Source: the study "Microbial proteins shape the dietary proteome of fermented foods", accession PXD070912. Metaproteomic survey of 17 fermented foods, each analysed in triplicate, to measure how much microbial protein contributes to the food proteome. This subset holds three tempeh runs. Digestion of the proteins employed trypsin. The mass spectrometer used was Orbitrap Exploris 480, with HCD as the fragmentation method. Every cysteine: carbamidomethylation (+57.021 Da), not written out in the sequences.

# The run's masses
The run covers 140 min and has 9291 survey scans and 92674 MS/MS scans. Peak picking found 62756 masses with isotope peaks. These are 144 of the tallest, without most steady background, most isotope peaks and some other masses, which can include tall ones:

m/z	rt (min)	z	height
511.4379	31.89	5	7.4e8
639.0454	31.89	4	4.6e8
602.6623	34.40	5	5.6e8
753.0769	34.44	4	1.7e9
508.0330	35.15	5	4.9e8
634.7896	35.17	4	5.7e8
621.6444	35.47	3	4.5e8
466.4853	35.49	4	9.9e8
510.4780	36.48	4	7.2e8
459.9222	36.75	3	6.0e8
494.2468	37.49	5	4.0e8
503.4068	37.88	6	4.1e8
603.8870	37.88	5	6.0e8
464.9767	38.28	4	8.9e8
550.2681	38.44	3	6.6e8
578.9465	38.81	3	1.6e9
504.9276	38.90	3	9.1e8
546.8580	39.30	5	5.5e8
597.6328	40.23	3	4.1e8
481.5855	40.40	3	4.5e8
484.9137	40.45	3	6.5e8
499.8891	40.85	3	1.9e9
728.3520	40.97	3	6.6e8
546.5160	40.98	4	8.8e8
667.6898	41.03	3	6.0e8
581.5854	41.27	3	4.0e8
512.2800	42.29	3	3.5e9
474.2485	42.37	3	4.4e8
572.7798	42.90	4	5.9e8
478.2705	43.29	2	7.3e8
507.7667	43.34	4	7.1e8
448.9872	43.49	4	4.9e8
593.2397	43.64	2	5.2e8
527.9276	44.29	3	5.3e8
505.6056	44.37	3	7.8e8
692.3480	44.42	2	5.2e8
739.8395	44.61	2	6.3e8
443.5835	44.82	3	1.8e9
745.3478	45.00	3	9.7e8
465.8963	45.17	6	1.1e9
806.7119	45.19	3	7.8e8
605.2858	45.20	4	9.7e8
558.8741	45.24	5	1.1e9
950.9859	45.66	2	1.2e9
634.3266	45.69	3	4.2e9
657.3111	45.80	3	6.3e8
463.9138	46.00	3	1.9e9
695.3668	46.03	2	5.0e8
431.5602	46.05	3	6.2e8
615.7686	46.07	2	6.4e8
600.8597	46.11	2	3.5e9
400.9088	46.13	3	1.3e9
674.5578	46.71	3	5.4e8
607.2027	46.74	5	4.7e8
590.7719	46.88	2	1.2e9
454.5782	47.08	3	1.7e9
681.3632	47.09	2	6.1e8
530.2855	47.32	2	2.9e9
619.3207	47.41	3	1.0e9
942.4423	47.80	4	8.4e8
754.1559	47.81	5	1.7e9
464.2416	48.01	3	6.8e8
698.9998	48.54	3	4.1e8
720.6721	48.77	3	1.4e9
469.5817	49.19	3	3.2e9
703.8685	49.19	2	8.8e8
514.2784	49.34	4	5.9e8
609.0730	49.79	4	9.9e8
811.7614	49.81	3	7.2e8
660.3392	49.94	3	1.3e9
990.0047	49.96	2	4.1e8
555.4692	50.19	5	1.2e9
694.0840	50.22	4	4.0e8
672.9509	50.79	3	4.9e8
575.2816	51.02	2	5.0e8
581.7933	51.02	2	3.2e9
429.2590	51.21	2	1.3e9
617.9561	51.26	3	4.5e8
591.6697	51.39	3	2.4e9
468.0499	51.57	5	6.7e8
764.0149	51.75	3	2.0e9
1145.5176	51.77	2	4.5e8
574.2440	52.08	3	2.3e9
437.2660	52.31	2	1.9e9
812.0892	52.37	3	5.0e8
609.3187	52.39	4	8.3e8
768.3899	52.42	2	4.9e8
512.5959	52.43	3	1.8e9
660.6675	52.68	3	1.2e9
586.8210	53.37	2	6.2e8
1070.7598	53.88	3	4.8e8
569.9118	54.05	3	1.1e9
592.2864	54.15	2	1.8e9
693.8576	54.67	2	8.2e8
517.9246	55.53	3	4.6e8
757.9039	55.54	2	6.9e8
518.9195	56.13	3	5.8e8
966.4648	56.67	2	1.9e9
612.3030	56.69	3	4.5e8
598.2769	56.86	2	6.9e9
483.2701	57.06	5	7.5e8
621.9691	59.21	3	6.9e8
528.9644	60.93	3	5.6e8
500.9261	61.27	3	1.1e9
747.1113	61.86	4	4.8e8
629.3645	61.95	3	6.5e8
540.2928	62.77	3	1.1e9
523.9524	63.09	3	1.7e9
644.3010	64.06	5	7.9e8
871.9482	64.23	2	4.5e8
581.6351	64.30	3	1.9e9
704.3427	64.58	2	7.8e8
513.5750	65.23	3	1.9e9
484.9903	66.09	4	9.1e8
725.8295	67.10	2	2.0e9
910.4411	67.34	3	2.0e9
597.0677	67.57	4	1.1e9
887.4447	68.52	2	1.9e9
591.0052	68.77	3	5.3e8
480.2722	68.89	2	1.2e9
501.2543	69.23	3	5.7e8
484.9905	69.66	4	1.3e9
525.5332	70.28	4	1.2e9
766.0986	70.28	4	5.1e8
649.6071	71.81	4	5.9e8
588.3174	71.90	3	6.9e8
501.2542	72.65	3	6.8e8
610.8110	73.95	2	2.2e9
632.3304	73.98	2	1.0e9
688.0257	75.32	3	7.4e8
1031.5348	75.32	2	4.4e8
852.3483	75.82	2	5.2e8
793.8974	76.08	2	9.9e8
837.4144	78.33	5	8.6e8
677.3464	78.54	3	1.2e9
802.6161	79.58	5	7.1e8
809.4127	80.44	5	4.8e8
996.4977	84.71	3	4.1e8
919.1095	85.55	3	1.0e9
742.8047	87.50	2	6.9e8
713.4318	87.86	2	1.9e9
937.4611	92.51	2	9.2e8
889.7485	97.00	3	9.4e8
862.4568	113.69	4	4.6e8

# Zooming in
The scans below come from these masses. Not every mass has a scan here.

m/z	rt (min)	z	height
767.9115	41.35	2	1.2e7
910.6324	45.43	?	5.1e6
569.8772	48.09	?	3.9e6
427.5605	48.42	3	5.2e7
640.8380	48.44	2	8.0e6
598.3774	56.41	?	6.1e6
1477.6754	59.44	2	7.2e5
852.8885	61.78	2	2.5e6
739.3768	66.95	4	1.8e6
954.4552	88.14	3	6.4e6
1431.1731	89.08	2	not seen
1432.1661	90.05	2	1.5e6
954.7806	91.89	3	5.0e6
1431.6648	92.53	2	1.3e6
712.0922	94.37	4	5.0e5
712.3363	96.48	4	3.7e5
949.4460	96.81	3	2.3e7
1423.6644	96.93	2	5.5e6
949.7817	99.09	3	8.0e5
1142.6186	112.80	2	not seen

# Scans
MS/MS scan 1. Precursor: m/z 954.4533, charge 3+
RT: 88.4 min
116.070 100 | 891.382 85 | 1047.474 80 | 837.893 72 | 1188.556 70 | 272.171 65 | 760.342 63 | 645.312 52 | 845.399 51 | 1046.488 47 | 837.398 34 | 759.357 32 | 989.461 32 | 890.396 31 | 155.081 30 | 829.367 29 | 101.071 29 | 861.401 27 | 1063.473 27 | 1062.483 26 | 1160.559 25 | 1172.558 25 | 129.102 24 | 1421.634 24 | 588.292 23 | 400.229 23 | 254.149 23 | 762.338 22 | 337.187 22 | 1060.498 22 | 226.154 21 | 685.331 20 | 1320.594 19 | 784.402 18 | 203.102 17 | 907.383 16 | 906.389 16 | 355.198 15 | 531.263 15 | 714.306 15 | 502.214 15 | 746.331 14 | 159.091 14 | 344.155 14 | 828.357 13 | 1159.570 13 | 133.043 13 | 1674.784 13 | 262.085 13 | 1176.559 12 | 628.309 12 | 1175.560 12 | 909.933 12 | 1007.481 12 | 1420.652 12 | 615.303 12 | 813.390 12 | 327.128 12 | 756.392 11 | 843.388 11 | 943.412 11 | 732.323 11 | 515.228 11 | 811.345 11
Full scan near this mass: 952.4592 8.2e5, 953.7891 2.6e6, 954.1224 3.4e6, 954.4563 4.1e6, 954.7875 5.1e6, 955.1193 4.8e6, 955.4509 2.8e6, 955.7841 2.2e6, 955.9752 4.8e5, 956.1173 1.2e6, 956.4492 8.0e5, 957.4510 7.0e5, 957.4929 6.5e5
Labelled peaks: {"y2 +PR": 272.171, "y3 +Q": 400.229, "y5 +GM": 588.292, "y6 +G": 645.312, "y7 +N": 759.357, "y8 +M": 890.396, "y10 +GV": 1046.488, "y11 +L": 1159.570, "y13 +TC": 1420.652, "y16^2 +PGV": 837.398, "b5": 502.214, "b6 +L": 615.303, "b7 +M[+15.9949]": 762.338, "b8 +V": 861.401, "b9 +Q": 989.461, "b10 +A": 1060.498, "b11 +Q": 1188.556, "y10-NH3^2": 515.228, "b8-H2O": 843.388, "a11": 1160.559, "internal PGV": 254.149, "internal PGVT": 355.198, "internal PGVTCL": 628.309, "imm. Q": 101.071, "imm. C(cam)": 133.043}
Plausible peptides:
1. ISGEDLM[+15.9949]VQAQPGVTCLGVMNGGMQPR - near certain

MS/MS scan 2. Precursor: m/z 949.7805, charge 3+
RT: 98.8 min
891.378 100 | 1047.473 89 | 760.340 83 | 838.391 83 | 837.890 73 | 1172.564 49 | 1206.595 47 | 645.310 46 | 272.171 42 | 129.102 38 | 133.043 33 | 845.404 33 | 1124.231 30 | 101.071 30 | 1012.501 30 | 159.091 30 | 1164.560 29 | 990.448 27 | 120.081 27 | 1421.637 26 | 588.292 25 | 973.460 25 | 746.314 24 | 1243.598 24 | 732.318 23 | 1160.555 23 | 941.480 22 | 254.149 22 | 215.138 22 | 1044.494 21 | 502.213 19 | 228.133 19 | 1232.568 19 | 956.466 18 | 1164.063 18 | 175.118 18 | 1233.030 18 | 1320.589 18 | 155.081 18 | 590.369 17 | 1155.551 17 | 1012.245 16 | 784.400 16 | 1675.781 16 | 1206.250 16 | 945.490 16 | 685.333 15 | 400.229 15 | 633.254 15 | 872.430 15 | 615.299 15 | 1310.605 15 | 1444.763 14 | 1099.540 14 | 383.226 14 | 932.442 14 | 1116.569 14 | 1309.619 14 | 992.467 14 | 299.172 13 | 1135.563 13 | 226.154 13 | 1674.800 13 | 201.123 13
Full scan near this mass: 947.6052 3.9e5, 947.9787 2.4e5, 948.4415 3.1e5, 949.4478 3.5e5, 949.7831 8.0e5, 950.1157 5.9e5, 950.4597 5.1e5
Labelled peaks: {"y1 +R": 175.118, "y2 +P": 272.171, "y3 +Q": 400.229, "y5 +GM": 588.292, "y6 +G": 645.310, "y7 +N[+0.9840]": 760.340, "y8 +M": 891.378, "y9 +V": 990.448, "y10 +G": 1047.473, "y11 +L": 1160.555, "y12 +C": 1320.589, "y13 +T": 1421.637, "y16^2 +PGV": 837.890, "b2 +IS": 201.123, "b5 +GED": 502.213, "b6 +L": 615.299, "b8 +MV": 845.404, "b9 +Q": 973.460, "b10 +A": 1044.494, "b11 +Q": 1172.564, "y19-H2O^2": 992.467, "y22-H2O^2": 1164.063, "y22-NH3^2": 1164.560, "b13-NH3": 1309.619, "internal PG": 155.081, "internal VQ": 228.133, "internal PGV": 254.149, "internal VQA": 299.172, "imm. Q": 101.071, "imm. C(cam)": 133.043, "y16^2 13C": 838.391}
Plausible peptides:
1. ISGEDLMVQAQPGVTCLGVMN[+0.9840]GGMQPR at M+1 - very likely

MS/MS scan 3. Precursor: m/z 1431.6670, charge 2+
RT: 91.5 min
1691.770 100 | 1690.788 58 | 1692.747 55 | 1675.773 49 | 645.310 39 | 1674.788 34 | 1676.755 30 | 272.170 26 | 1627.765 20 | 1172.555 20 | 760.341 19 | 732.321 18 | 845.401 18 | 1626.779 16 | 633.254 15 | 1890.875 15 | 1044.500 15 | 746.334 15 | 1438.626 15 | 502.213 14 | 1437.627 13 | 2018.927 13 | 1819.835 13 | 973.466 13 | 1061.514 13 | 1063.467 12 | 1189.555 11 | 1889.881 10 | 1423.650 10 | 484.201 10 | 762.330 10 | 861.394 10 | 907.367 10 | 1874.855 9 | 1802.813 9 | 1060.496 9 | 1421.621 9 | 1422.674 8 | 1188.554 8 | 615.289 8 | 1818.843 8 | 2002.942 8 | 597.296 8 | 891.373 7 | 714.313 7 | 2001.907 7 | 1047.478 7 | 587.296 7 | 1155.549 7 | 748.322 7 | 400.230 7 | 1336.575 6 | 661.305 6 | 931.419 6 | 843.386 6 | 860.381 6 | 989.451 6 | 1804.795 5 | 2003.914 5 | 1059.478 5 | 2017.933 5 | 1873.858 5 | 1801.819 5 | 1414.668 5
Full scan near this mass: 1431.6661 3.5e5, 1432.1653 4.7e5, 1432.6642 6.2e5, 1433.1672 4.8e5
Against scan 1, the neutral mass is about 0.98 Da heavier. The peaks in common include scan 1's b5, b6, y2, y3 and y6. Shifted by that mass: scan 1's y7 to 760.341.
Labelled peaks: {"y2 +PR": 272.170, "y3 +Q": 400.230, "y6 +GGM": 645.310, "y7 +N[+0.9840]": 760.341, "y8 +M[+15.9949]": 907.367, "y10 +GV": 1063.467, "y12 +CL": 1336.575, "y13 +T": 1437.627, "y16 +PGV": 1690.788, "y17 +Q": 1818.843, "y18 +A": 1889.881, "y19 +Q": 2017.933, "b5": 502.213, "b6 +L": 615.289, "b7 +M": 746.334, "b8 +V": 845.401, "b9 +Q": 973.466, "b10 +A": 1044.500, "b11 +Q": 1172.555, "y16-CH4SO": 1626.779, "y17-NH3": 1801.819, "b5-H2O": 484.201, "b6-H2O": 597.296, "b11-NH3": 1155.549, "precursor-H2O^2": 1422.674, "y13 13C": 1438.626, "y17-NH3 13C": 1802.813, "y17 13C": 1819.835, "y18 13C": 1890.875}
Plausible peptides:
1. ISGEDLMVQAQPGVTCLGVM[+15.9949]N[+0.9840]GGMQPR - near certain

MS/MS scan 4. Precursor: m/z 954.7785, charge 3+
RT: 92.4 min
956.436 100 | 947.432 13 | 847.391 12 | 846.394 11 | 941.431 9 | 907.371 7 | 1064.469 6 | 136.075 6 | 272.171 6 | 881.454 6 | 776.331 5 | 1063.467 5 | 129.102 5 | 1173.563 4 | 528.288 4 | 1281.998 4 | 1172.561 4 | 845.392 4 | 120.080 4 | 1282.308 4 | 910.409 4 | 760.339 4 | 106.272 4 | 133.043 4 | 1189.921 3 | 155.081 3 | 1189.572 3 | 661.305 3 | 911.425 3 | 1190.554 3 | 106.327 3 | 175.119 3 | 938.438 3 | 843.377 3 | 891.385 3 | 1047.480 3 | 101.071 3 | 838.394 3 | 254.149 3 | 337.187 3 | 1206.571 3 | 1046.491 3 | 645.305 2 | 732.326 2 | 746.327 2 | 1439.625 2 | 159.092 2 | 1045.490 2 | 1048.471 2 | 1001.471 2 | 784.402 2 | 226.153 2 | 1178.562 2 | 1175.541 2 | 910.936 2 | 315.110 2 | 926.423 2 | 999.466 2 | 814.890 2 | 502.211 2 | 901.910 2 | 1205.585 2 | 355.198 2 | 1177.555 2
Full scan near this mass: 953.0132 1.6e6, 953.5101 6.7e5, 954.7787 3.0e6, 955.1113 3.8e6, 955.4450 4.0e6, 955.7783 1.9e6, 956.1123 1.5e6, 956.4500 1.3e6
The same neutral mass as scan 3, in a different charge state. A modification may sit on another residue here, which would move the fragments between the two sites. The peaks in common include scan 3's b5, b7, b8, b11, y2, y8 and y10.
Labelled peaks: {"y1 +R": 175.119, "y2 +P": 272.171, "y6": 661.305, "y7 +N[+0.9840]": 776.331, "y8 +M": 907.371, "y10 +GV": 1063.467, "b5": 502.211, "b7 +LM": 746.327, "b8 +V": 845.392, "b11 +QAQ": 1172.561, "y8-CH4SO": 843.377, "y10-CH4SO": 999.466, "y14-NH3^2": 760.339, "b9-NH3": 956.436, "internal PG": 155.081, "internal PGV": 254.149, "internal PGVT": 355.198, "imm. Q": 101.071, "imm. C(cam)": 133.043, "y10 13C": 1064.469, "b11 13C": 1173.563}
Plausible peptides:
1. ISGEDLMVQAQPGVTCLGVMN[+0.9840]GGM[+15.9949]QPR - likely
2. ISGEDLMVQAQPGVTCLGVM[+15.9949]N[+0.9840]GGMQPR - long shot

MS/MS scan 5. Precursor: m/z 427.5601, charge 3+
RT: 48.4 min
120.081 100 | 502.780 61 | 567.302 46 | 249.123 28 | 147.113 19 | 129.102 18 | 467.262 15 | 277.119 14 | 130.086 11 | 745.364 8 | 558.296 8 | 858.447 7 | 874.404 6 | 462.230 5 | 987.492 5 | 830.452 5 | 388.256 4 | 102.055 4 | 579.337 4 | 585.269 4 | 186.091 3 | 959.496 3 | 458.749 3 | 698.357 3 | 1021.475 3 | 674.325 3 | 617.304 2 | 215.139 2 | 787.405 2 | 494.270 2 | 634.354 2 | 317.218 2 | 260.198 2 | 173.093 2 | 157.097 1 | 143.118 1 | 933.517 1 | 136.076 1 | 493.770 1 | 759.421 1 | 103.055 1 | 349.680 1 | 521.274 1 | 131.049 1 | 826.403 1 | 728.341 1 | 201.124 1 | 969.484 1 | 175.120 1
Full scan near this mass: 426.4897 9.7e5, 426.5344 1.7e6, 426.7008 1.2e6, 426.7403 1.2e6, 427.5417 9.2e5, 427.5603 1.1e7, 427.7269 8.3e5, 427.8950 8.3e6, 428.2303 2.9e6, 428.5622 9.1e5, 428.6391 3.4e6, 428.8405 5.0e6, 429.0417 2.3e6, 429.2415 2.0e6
Labelled peaks: {"y1 +K": 147.113, "y2 +I": 260.198, "y3 +G": 317.218, "y4 +A": 388.256, "y8": 933.517, "y8^2": 467.262, "y9^2 +A": 502.780, "y10^2 +E": 567.302, "b2 +FE": 277.119, "b9": 1021.475, "y1-H2O": 129.102, "y1-NH3": 130.086, "y8-NH3^2": 458.749, "y9-H2O^2": 493.770, "y9-NH3^2": 494.270, "y10-H2O^2": 558.296, "a2": 249.123, "internal PRYEA": 617.304, "internal PRYEAG": 674.325, "imm. E": 102.055, "imm. F": 120.081, "imm. Y": 136.076}
Plausible peptides:
1. FEAPRYEAGIK - near certain

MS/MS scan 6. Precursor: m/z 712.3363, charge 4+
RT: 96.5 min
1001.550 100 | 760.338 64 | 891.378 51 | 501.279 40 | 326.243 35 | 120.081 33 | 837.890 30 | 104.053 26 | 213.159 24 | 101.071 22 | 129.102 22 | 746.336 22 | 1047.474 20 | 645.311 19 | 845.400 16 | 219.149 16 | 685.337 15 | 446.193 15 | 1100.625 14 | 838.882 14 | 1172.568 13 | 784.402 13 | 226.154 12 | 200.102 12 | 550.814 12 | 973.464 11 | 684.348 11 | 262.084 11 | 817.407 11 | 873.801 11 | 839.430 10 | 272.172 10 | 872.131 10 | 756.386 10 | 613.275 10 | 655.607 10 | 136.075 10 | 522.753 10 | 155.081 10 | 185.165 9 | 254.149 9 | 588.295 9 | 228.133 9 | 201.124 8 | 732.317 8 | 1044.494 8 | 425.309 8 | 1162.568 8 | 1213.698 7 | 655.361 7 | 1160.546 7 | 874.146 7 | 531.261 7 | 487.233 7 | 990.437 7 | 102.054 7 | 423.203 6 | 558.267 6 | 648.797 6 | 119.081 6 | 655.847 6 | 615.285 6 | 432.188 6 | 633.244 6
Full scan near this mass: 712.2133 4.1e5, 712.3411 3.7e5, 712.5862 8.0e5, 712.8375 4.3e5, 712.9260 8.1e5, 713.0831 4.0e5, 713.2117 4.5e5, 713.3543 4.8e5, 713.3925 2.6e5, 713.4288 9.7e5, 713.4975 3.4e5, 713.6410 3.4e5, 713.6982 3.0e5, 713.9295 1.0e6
Against scan 3, the neutral mass is about 16.00 Da lighter. Shared peaks include scan 3's b7, b8, b9, b10, b11, y2, y6 and y7. Shifted by that mass: scan 3's y8 to 891.378, y10 to 1047.474.
Labelled peaks: {"y2 +PR": 272.172, "y4 +MQ": 531.261, "y5 +G": 588.295, "y6 +G": 645.311, "y7 +N[+0.9840]": 760.338, "y8 +M": 891.378, "y8^2": 446.193, "y9 +V": 990.437, "y10 +G": 1047.474, "y11 +L": 1160.546, "y16^2": 837.890, "b2 +IS": 201.124, "b7": 746.336, "b8 +V": 845.400, "b9 +Q": 973.464, "b10 +A": 1044.494, "b11 +Q": 1172.568, "a8": 817.407, "internal PGV": 254.149, "internal TCLG": 432.188, "imm. Q": 101.071, "imm. E": 102.054, "imm. M": 104.053}
Plausible peptides:
1. ISGEDLMVQAQPGVTCLGVMN[+0.9840]GGMQPR - near certain

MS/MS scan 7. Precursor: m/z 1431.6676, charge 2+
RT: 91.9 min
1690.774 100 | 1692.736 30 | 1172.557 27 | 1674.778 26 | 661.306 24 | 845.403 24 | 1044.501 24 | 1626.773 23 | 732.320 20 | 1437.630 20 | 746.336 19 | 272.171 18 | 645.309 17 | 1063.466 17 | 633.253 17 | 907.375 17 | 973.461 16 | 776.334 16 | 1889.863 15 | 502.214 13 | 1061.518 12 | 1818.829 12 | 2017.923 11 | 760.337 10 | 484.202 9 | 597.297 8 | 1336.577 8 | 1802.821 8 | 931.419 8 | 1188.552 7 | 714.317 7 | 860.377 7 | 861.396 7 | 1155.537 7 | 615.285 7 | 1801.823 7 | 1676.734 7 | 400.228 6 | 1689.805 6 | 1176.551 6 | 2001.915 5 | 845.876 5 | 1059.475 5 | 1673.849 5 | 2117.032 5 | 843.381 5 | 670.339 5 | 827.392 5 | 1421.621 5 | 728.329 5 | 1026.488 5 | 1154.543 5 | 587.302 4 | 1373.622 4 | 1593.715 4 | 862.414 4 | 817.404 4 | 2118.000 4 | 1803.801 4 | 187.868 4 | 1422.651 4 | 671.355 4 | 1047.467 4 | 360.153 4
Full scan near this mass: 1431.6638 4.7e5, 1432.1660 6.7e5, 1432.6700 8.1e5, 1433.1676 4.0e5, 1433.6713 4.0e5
The same precursor as scan 3 and at about the same time. A modification may sit on another residue here, which would move the fragments between the two sites. Recurring here: that scan's y8, y10, y12, y13, y16, y17, y18 and y19.
Labelled peaks: {"y2 +PR": 272.171, "y3 +Q": 400.228, "y6 +GGM[+15.9949]": 661.306, "y7 +N[+0.9840]": 776.334, "y8 +M": 907.375, "y10 +GV": 1063.466, "y11 +L": 1176.551, "y12 +C": 1336.577, "y13 +T": 1437.630, "y15 +GV": 1593.715, "y16 +P": 1690.774, "y17 +Q": 1818.829, "y18 +A": 1889.863, "y19 +Q": 2017.923, "b5": 502.214, "b7 +LM": 746.336, "b8 +V": 845.403, "b9 +Q": 973.461, "b10 +A": 1044.501, "b11 +Q": 1172.557, "y8-CH4SO": 843.381, "y13-CH4SO": 1373.622, "y14-NH3^2": 760.337, "y16-CH4SO": 1626.773, "b5-H2O": 484.202, "b7-H2O": 728.329, "b8-H2O": 827.392, "b10-H2O": 1026.488, "b11-H2O": 1154.543, "b11-NH3": 1155.537, "precursor-H2O^2": 1422.651}
Plausible peptides:
1. ISGEDLMVQAQPGVTCLGVMN[+0.9840]GGM[+15.9949]QPR - likely
2. ISGEDLMVQAQPGVTCLGVM[+15.9949]N[+0.9840]GGMQPR - long shot

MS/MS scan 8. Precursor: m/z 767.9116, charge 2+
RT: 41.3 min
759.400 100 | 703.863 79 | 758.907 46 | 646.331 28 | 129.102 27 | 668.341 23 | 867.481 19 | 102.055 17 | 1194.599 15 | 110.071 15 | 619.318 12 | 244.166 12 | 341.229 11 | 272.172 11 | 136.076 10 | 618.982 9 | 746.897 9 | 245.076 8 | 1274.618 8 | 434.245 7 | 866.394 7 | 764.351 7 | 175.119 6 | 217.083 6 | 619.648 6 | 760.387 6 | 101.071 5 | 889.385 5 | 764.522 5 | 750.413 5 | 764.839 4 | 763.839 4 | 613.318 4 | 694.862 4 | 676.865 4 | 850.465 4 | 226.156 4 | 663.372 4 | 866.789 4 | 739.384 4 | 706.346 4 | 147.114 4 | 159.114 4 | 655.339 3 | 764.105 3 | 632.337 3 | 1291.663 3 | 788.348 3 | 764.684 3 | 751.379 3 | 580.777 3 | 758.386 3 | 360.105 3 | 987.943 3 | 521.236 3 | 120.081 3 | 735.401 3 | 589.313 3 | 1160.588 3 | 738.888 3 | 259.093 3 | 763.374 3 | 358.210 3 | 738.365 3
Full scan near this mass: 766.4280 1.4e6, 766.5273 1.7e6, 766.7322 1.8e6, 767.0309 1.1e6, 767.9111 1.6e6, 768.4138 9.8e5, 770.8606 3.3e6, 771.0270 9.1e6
Labelled peaks: {"y1 +K": 147.114, "y2 +P": 244.166, "y3 +N": 358.210, "y5 +FY": 668.341, "y10": 1194.599, "b3 +IAR": 341.229, "b8": 867.481, "b8^2": 434.245, "b10^2 +FY": 589.313, "b11 +N": 1291.663, "b11^2": 646.331, "b12^2 +P": 694.862, "y1-H2O": 129.102, "y2-H2O": 226.156, "b8-NH3": 850.465, "b10-NH3": 1160.588, "b11-NH3": 1274.618, "precursor-H2O^2": 758.907, "precursor-NH3^2": 759.400, "imm. F": 120.081, "imm. Y": 136.076}
Plausible peptides:
1. IARPSRADFYNPK - likely

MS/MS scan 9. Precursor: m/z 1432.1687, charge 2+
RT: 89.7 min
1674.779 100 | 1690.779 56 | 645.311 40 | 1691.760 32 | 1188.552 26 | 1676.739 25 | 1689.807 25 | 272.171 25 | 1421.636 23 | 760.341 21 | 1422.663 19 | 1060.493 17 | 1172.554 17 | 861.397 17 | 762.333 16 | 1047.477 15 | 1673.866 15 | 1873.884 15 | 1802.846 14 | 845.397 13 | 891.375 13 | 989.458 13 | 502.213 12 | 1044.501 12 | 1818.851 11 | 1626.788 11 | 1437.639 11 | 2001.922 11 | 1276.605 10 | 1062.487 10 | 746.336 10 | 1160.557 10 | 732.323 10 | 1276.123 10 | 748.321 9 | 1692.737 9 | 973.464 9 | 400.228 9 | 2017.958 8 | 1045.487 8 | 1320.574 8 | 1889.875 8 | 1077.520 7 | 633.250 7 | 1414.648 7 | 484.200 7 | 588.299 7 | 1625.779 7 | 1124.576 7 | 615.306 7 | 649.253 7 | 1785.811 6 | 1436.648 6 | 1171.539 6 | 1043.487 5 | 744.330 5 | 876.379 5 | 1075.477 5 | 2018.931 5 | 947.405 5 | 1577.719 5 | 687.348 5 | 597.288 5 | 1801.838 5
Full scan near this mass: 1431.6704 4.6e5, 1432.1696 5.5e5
Labelled peaks: {"y2 +PR": 272.171, "y3 +Q": 400.228, "y5 +GM": 588.299, "y6 +G": 645.311, "y7 +N[+0.9840]": 760.341, "y8 +M": 891.375, "y10 +GV": 1047.477, "y11 +L": 1160.557, "y12 +C": 1320.574, "y13 +T": 1421.636, "y15 +GV": 1577.719, "y16 +P": 1674.779, "y17 +Q": 1802.846, "y18 +A": 1873.884, "y19 +Q": 2001.922, "b5": 502.213, "b6 +L": 615.306, "b7 +M[+15.9949]": 762.333, "b8 +V": 861.397, "b9 +Q": 989.458, "b10 +A": 1060.493, "b11 +Q": 1188.552, "y17-NH3": 1785.811, "y22-NH3^2": 1172.554, "b5-H2O": 484.200, "b6-H2O": 597.288, "b7-H2O": 744.330, "b10-NH3": 1043.487, "b11-NH3": 1171.539, "precursor-H2O^2": 1422.663}
Plausible peptides:
1. ISGEDLM[+15.9949]VQAQPGVTCLGVMN[+0.9840]GGMQPR at M+1 - very likely

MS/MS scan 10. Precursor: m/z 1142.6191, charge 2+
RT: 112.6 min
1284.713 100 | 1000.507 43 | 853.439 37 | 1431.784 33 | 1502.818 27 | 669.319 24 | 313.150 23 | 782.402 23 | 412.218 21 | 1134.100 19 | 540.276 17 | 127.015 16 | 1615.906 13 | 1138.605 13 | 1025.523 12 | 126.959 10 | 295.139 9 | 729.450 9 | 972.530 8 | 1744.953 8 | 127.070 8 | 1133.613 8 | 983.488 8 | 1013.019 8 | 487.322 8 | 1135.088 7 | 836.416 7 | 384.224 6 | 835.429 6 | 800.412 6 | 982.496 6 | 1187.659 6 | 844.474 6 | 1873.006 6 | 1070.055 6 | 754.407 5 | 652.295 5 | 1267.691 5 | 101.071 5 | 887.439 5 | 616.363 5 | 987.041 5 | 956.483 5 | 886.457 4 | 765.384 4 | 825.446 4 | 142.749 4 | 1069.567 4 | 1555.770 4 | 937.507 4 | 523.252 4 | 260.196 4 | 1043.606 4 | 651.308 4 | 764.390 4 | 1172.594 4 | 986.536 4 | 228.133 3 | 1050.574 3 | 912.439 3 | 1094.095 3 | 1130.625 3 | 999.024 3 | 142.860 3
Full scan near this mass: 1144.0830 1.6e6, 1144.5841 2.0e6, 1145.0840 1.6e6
Labelled peaks: {"y2 +IK": 260.196, "y4 +NL": 487.322, "y5 +E": 616.363, "y6 +I": 729.450, "y7 +D": 844.474, "y9 +AK": 1043.606, "y11 +GS": 1187.659, "y12 +P": 1284.713, "y13 +F": 1431.784, "y14 +A": 1502.818, "y15 +L": 1615.906, "y16 +E": 1744.953, "y17 +Q": 1873.006, "y18^2 +V": 986.536, "y19^2 +Q": 1050.574, "b3 +PSQ": 313.150, "b4 +V": 412.218, "b5 +Q": 540.276, "b6 +E": 669.319, "b7 +L": 782.402, "b8 +A": 853.439, "b9 +F": 1000.507, "b15": 1555.770, "b19^2": 1013.019, "b20^2 +I": 1069.567, "y12-NH3": 1267.691, "b3-H2O": 295.139, "b5-NH3": 523.252, "b6-H2O": 651.308, "b6-NH3": 652.295, "b7-H2O": 764.390, "b7-NH3": 765.384, "b8-H2O": 835.429, "b8-NH3": 836.416, "b9-H2O": 982.496, "b9-NH3": 983.488, "a4": 384.224, "a7": 754.407, "a8": 825.446, "precursor-H2O^2": 1133.613, "precursor-NH3^2": 1134.100, "internal QV": 228.133, "imm. Q": 101.071, "y18^2 13C": 987.041}
Plausible peptides:
1. PSQVQELAFPGSAKDIENLIK - near certain

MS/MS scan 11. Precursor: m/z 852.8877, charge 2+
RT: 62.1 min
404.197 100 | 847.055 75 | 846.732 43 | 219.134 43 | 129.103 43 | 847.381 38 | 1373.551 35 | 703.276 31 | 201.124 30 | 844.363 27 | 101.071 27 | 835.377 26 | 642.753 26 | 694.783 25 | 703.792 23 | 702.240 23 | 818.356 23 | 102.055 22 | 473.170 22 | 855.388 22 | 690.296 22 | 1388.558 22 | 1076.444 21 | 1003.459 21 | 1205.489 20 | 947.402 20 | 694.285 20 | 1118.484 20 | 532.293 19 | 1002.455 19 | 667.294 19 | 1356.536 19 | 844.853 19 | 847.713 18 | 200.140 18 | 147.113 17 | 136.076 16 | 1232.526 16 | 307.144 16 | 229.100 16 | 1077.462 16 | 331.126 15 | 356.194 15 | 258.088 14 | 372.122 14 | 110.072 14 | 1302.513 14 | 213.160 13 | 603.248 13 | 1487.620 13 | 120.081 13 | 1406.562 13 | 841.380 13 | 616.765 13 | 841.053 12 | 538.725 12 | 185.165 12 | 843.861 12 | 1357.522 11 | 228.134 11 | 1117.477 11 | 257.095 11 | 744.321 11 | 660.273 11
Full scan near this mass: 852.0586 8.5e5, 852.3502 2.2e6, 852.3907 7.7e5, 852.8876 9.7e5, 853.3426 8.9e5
Labelled peaks: {"y2 +VT": 219.134, "b2 +NL": 228.134, "b3 +Q": 356.194, "b12": 1302.513, "b13 +A": 1373.551, "y1-H2O": 102.055, "y2-H2O": 201.124, "a2": 200.140, "imm. Q": 101.071}
Plausible peptides:
1. NLQGENEEEDSGAIVT - likely

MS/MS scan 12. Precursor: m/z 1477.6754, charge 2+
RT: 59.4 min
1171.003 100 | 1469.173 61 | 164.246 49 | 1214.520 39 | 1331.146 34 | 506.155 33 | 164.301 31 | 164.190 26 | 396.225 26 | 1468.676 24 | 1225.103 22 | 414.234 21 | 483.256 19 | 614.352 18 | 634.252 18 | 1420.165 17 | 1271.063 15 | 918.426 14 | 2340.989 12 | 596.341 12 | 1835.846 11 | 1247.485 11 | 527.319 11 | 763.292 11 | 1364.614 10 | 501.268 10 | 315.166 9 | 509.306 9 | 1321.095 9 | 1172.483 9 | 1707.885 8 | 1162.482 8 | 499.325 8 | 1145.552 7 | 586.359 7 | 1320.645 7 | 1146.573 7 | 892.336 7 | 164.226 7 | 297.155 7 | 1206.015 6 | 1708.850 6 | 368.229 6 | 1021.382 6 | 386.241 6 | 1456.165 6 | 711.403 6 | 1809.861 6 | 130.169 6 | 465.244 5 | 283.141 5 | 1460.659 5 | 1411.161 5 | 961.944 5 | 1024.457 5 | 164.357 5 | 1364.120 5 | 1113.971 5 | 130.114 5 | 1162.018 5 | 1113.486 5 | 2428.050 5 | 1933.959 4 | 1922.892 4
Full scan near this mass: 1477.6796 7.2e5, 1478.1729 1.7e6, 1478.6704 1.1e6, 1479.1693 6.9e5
Labelled peaks: {"y4": 506.155, "y5 +K": 634.252, "y6 +E": 763.292, "y7 +E": 892.336, "y8 +E": 1021.382, "y10 +PE": 1247.485, "y19": 2340.989, "y19^2": 1171.003, "y20 +S": 2428.050, "y20^2": 1214.520, "y21^2 +I": 1271.063, "y23^2 +SV": 1364.120, "b4": 315.166, "b5 +V": 414.234, "b6 +I": 527.319, "b7 +S": 614.352, "b8 +P": 711.403, "b16": 1707.885, "b18 +PE": 1933.959, "b22^2": 1225.103, "b24^2 +PD": 1331.146, "b25^2 +C": 1411.161, "y18-H2O^2": 1113.486, "y18-NH3^2": 1113.971, "y19-NH3^2": 1162.482, "y20-NH3^2": 1206.015, "b4-H2O": 297.155, "b5-H2O": 396.225, "b6-H2O": 509.306, "b7-H2O": 596.341, "a5": 386.241, "a6": 499.325, "a7": 586.359, "precursor-H2O^2": 1468.676, "precursor-NH3^2": 1469.173, "y23^2 13C": 1364.614}
Plausible peptides:
1. GGLSVISPPTEEQQQRPEEEEKPDCD - near certain

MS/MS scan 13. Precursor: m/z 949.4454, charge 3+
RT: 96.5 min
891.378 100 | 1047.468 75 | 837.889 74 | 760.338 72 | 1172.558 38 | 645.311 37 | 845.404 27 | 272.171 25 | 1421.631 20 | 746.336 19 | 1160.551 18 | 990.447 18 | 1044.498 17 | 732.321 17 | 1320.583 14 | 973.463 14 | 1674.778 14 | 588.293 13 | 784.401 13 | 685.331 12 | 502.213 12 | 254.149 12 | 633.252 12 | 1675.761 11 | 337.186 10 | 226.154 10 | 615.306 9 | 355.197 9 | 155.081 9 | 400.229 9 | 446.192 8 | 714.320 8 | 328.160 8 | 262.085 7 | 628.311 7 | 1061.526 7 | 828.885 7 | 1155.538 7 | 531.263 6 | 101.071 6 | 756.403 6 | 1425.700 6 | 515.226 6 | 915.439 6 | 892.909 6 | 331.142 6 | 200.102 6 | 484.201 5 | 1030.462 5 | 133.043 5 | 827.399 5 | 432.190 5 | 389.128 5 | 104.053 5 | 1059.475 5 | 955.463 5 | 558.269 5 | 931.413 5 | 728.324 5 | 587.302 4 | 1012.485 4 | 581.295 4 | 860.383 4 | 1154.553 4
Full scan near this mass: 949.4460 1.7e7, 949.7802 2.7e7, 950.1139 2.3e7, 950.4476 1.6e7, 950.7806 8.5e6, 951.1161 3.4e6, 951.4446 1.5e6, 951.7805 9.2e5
Same neutral mass as scan 6, in a different charge state and at about the same time. Shared peaks include that scan's y6, y7, y8, y8^2, y9, y10, y11 and y16^2.
Labelled peaks: {"y2 +PR": 272.171, "y3 +Q": 400.229, "y5 +GM": 588.293, "y6 +G": 645.311, "y7 +N[+0.9840]": 760.338, "y8 +M": 891.378, "y8^2": 446.192, "y9 +V": 990.447, "y10 +G": 1047.468, "y11 +L": 1160.551, "y12 +C": 1320.583, "y13 +T": 1421.631, "y16 +PGV": 1674.778, "y16^2": 837.889, "b5": 502.213, "b7 +LM": 746.336, "b8 +V": 845.404, "b9 +Q": 973.463, "b10 +A": 1044.498, "b11 +Q": 1172.558, "b14 +PGV": 1425.700, "y16-H2O^2": 828.885, "y17-H2O^2": 892.909, "b5-H2O": 484.201, "b7-H2O": 728.324, "b8-H2O": 827.399, "b11-H2O": 1154.553, "b11-NH3": 1155.538, "internal PG": 155.081, "internal QA": 200.102, "internal PGV": 254.149, "internal TC": 262.085, "internal QAQ": 328.160, "internal CLG": 331.142, "internal PGVT": 355.197, "internal SGED": 389.128, "internal TCLG": 432.190, "internal PGVTC": 515.226, "internal PGVTCL": 628.311, "imm. Q": 101.071, "imm. M": 104.053, "imm. C(cam)": 133.043}
Plausible peptides:
1. ISGEDLMVQAQPGVTCLGVMN[+0.9840]GGMQPR - near certain

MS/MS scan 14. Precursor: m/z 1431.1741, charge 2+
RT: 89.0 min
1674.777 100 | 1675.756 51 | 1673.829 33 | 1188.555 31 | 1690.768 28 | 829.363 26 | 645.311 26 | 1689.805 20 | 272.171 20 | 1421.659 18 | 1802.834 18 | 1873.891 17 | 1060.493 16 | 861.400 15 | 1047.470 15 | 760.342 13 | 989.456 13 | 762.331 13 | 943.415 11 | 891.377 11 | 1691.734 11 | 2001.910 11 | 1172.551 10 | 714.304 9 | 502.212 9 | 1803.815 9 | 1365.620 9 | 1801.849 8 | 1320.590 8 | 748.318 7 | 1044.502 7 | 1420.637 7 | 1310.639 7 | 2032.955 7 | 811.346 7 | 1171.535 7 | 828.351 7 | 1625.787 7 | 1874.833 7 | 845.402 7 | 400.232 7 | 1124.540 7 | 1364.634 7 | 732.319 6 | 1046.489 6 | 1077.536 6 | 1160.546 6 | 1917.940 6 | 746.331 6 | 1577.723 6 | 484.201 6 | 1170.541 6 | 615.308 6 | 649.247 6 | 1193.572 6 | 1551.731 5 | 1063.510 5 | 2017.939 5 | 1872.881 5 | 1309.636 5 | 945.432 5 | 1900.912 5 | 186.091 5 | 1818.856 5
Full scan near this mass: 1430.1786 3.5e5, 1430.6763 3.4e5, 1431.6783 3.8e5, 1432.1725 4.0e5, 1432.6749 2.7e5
Same neutral mass as scan 1, at another charge. Shared peaks include scan 1's b9, b10, b11, y2, y3, y6, y10 and y13.
Labelled peaks: {"y2 +PR": 272.171, "y3 +Q": 400.232, "y6 +GGM": 645.311, "y10": 1046.489, "y13 +TCL": 1420.637, "y17": 1801.849, "b5": 502.212, "b7 +LM[+15.9949]": 762.331, "b8 +V": 861.400, "b9 +Q": 989.456, "b10 +A": 1060.493, "b11 +Q": 1188.555, "b18": 1872.881, "y26-H2O^2": 1365.620, "b5-H2O": 484.201, "b11-H2O": 1170.541, "b11-NH3": 1171.535}
Plausible peptides:
1. ISGEDLM[+15.9949]VQAQPGVTCLGVMNGGMQPR - near certain

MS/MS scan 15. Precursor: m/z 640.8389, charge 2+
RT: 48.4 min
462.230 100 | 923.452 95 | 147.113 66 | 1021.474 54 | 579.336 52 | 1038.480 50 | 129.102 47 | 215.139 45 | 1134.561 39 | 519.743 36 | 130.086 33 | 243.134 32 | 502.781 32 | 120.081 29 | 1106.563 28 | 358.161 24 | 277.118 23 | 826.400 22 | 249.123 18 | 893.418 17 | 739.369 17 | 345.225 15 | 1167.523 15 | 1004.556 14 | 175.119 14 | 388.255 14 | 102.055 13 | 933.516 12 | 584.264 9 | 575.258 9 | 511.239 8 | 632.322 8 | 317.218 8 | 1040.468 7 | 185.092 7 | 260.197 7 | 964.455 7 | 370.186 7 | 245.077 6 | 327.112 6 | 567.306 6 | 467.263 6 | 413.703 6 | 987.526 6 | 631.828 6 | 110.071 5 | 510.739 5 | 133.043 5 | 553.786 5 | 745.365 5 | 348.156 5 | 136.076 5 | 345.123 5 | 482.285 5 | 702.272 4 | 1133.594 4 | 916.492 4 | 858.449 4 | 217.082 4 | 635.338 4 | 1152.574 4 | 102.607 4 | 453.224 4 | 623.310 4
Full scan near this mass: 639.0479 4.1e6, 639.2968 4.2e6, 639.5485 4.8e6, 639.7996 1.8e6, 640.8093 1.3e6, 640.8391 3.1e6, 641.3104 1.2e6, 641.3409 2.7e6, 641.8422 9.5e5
The same neutral mass as scan 5, at another charge and at about the same time. The peaks in common include scan 5's y1, y2, y3, y4, y8, y8^2, y9^2 and y10^2.
Labelled peaks: {"y1 +K": 147.113, "y2 +I": 260.197, "y3 +G": 317.218, "y4 +A": 388.255, "y8": 933.516, "y8^2": 467.263, "y9 +A": 1004.556, "y9^2": 502.781, "y10 +E": 1133.594, "y10^2": 567.306, "b2 +FE": 277.118, "b3 +A": 348.156, "b7": 893.418, "b8 +A": 964.455, "b9 +G": 1021.474, "b9^2": 511.239, "b10 +I": 1134.561, "y1-H2O": 129.102, "y1-NH3": 130.086, "y8-NH3": 916.492, "y9-NH3": 987.526, "a2": 249.123, "a10": 1106.563, "precursor-H2O^2": 631.828, "precursor-NH3^2": 632.322, "imm. E": 102.055, "imm. F": 120.081, "imm. Y": 136.076}
Plausible peptides:
1. FEAPRYEAGIK - near certain

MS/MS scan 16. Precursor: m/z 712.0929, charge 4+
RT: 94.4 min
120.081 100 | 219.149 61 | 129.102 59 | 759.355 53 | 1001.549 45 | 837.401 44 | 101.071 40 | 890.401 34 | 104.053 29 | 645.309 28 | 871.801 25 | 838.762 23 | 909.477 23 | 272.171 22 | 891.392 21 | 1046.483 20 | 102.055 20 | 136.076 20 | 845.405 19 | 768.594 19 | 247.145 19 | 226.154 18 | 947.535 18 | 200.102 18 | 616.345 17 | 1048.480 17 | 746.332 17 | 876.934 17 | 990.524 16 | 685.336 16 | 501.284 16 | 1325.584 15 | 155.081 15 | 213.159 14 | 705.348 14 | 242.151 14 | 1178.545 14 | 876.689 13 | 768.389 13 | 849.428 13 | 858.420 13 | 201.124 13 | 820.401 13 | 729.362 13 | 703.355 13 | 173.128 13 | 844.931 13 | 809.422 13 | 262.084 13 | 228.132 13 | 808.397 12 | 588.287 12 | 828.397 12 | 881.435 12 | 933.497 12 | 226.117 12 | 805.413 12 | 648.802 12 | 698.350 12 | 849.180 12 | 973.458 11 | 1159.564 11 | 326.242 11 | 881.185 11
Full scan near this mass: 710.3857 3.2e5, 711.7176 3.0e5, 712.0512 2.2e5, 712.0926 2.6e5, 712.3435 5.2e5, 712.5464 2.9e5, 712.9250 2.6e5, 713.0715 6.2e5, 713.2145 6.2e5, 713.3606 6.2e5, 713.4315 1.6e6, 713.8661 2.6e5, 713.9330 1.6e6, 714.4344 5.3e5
Relative to scan 13, the neutral mass is about 0.97 Da lighter. Shared peaks include scan 13's b7, b8, b9, y2, y5 and y6. Moved by the same mass, divided by the ion's charge: scan 13's y7 to 759.355, y8 to 890.401, y10 to 1046.483, y11 to 1159.564, y16^2 to 837.401.
Labelled peaks: {"y2 +PR": 272.171, "y5 +GMQ": 588.287, "y6 +G": 645.309, "y7 +N": 759.355, "y8 +M": 890.401, "y10 +GV": 1046.483, "y11 +L": 1159.564, "y16^2": 837.401, "b2 +IS": 201.124, "b7": 746.332, "b8 +V": 845.405, "b9 +Q": 973.458, "y16-H2O^2": 828.397, "a2": 173.128, "imm. Q": 101.071, "imm. E": 102.055, "imm. M": 104.053}
Plausible peptides:
1. ISGEDLMVQAQPGVTCLGVMNGGMQPR - very likely

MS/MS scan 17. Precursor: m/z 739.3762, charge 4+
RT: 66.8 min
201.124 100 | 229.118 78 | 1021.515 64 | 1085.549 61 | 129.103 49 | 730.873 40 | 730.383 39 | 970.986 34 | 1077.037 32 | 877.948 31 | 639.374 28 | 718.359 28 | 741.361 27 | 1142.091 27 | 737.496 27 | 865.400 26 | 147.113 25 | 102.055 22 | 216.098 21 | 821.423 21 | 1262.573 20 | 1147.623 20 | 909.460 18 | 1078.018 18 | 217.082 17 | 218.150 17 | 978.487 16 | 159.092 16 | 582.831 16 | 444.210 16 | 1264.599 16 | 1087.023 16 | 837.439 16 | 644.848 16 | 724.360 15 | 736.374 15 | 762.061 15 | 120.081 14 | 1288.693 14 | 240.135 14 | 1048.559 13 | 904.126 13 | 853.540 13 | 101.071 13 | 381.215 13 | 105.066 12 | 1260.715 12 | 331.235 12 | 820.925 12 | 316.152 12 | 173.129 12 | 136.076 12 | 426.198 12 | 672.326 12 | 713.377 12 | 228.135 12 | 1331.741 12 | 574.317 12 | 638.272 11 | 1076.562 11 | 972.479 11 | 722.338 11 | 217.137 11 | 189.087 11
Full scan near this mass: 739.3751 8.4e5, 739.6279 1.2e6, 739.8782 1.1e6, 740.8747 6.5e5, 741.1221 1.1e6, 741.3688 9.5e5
Labelled peaks: {"y1 +K": 147.113, "y8": 821.423, "y12": 1288.693, "y12^2": 644.848, "y13^2 +H": 713.377, "y15^2 +SQ": 820.925, "y16^2 +N": 877.948, "y17^2 +W": 970.986, "y18^2 +T": 1021.515, "y19^2 +Q": 1085.549, "y20^2 +I": 1142.091, "y23^3 +GGL": 837.439, "y25^3 +SE": 909.460, "b2 +VE": 229.118, "b3 +S": 316.152, "b7": 672.326, "y1-H2O": 129.103, "y19-NH3^2": 1077.037, "a2": 201.124, "internal ES-CO": 189.087, "internal SQ": 216.098, "internal ES": 217.082, "internal GGL": 228.135, "imm. Q": 101.071, "imm. E": 102.055, "imm. W": 159.092}
Plausible peptides:
1. VESEGGLIQTWNSQHPELKCAGVTVSK - near certain

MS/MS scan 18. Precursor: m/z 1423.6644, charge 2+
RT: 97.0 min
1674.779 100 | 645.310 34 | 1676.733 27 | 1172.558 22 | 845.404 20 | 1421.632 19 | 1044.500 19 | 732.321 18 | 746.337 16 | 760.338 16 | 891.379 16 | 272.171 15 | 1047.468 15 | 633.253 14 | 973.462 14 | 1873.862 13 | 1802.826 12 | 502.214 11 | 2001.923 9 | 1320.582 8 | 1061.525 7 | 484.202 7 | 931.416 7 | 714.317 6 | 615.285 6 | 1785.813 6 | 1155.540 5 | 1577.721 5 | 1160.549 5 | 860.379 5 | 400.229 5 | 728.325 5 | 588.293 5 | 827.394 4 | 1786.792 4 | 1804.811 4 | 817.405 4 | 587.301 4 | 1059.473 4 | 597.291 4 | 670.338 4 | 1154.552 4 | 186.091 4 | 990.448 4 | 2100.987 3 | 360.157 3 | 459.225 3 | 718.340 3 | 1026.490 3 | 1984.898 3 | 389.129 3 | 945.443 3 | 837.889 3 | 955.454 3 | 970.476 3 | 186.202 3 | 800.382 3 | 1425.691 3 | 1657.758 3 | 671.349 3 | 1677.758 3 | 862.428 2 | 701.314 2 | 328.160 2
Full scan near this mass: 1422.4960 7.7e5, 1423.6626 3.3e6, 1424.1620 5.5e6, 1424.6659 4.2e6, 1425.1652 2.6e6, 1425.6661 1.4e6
Same neutral mass as scan 13, at another charge. Recurring here: that scan's y8, y9, y10, y11, y12, y13, y16 and y16^2.
Labelled peaks: {"y2 +PR": 272.171, "y3 +Q": 400.229, "y5 +GM": 588.293, "y6 +G": 645.310, "y7 +N[+0.9840]": 760.338, "y8 +M": 891.379, "y9 +V": 990.448, "y10 +G": 1047.468, "y11 +L": 1160.549, "y12 +C": 1320.582, "y13 +T": 1421.632, "y15 +GV": 1577.721, "y16 +P": 1674.779, "y16^2": 837.889, "y17 +Q": 1802.826, "y18 +A": 1873.862, "y19 +Q": 2001.923, "y20 +V": 2100.987, "b5": 502.214, "b7 +LM": 746.337, "b8 +V": 845.404, "b9 +Q": 973.462, "b10 +A": 1044.500, "b11 +Q": 1172.558, "b14 +PGV": 1425.691, "y16-NH3": 1657.758, "y17-NH3": 1785.813, "y19-NH3": 1984.898, "b5-H2O": 484.202, "b6-H2O": 597.291, "b7-H2O": 728.325, "b8-H2O": 827.394, "b9-H2O": 955.454, "b10-H2O": 1026.490, "b11-H2O": 1154.552, "b11-NH3": 1155.540, "a7": 718.340, "a8": 817.405, "internal QAQ": 328.160, "internal DLM": 360.157, "internal SGED": 389.129, "internal DLMV": 459.225}
Plausible peptides:
1. ISGEDLMVQAQPGVTCLGVMN[+0.9840]GGMQPR - near certain

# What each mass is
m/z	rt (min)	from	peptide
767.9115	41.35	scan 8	IARPSRADFYNPK (uncertain)
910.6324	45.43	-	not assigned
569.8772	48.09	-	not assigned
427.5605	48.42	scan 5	FEAPRYEAGIK
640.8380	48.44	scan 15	FEAPRYEAGIK
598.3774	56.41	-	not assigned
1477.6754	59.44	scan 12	GGLSVISPPTEEQQQRPEEEEKPDCD
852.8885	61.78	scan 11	NLQGENEEEDSGAIVT (uncertain)
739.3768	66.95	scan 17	VESEGGLIQTWNSQHPELKCAGVTVSK
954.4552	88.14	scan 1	ISGEDLM[+15.9949]VQAQPGVTCLGVMNGGMQPR
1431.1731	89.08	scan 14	ISGEDLM[+15.9949]VQAQPGVTCLGVMNGGMQPR
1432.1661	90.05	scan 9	ISGEDLM[+15.9949]VQAQPGVTCLGVMN[+0.9840]GGMQPR at M+1
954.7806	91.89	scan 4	ISGEDLMVQAQPGVTCLGVMN[+0.9840]GGM[+15.9949]QPR (site uncertain)
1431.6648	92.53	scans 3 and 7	ISGEDLMVQAQPGVTCLGVM[+15.9949]N[+0.9840]GGMQPR
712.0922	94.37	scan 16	ISGEDLMVQAQPGVTCLGVMNGGMQPR
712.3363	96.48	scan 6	ISGEDLMVQAQPGVTCLGVMN[+0.9840]GGMQPR
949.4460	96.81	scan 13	ISGEDLMVQAQPGVTCLGVMN[+0.9840]GGMQPR
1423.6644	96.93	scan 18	ISGEDLMVQAQPGVTCLGVMN[+0.9840]GGMQPR
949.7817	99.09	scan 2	ISGEDLMVQAQPGVTCLGVMN[+0.9840]GGMQPR at M+1
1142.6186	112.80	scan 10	PSQVQELAFPGSAKDIENLIK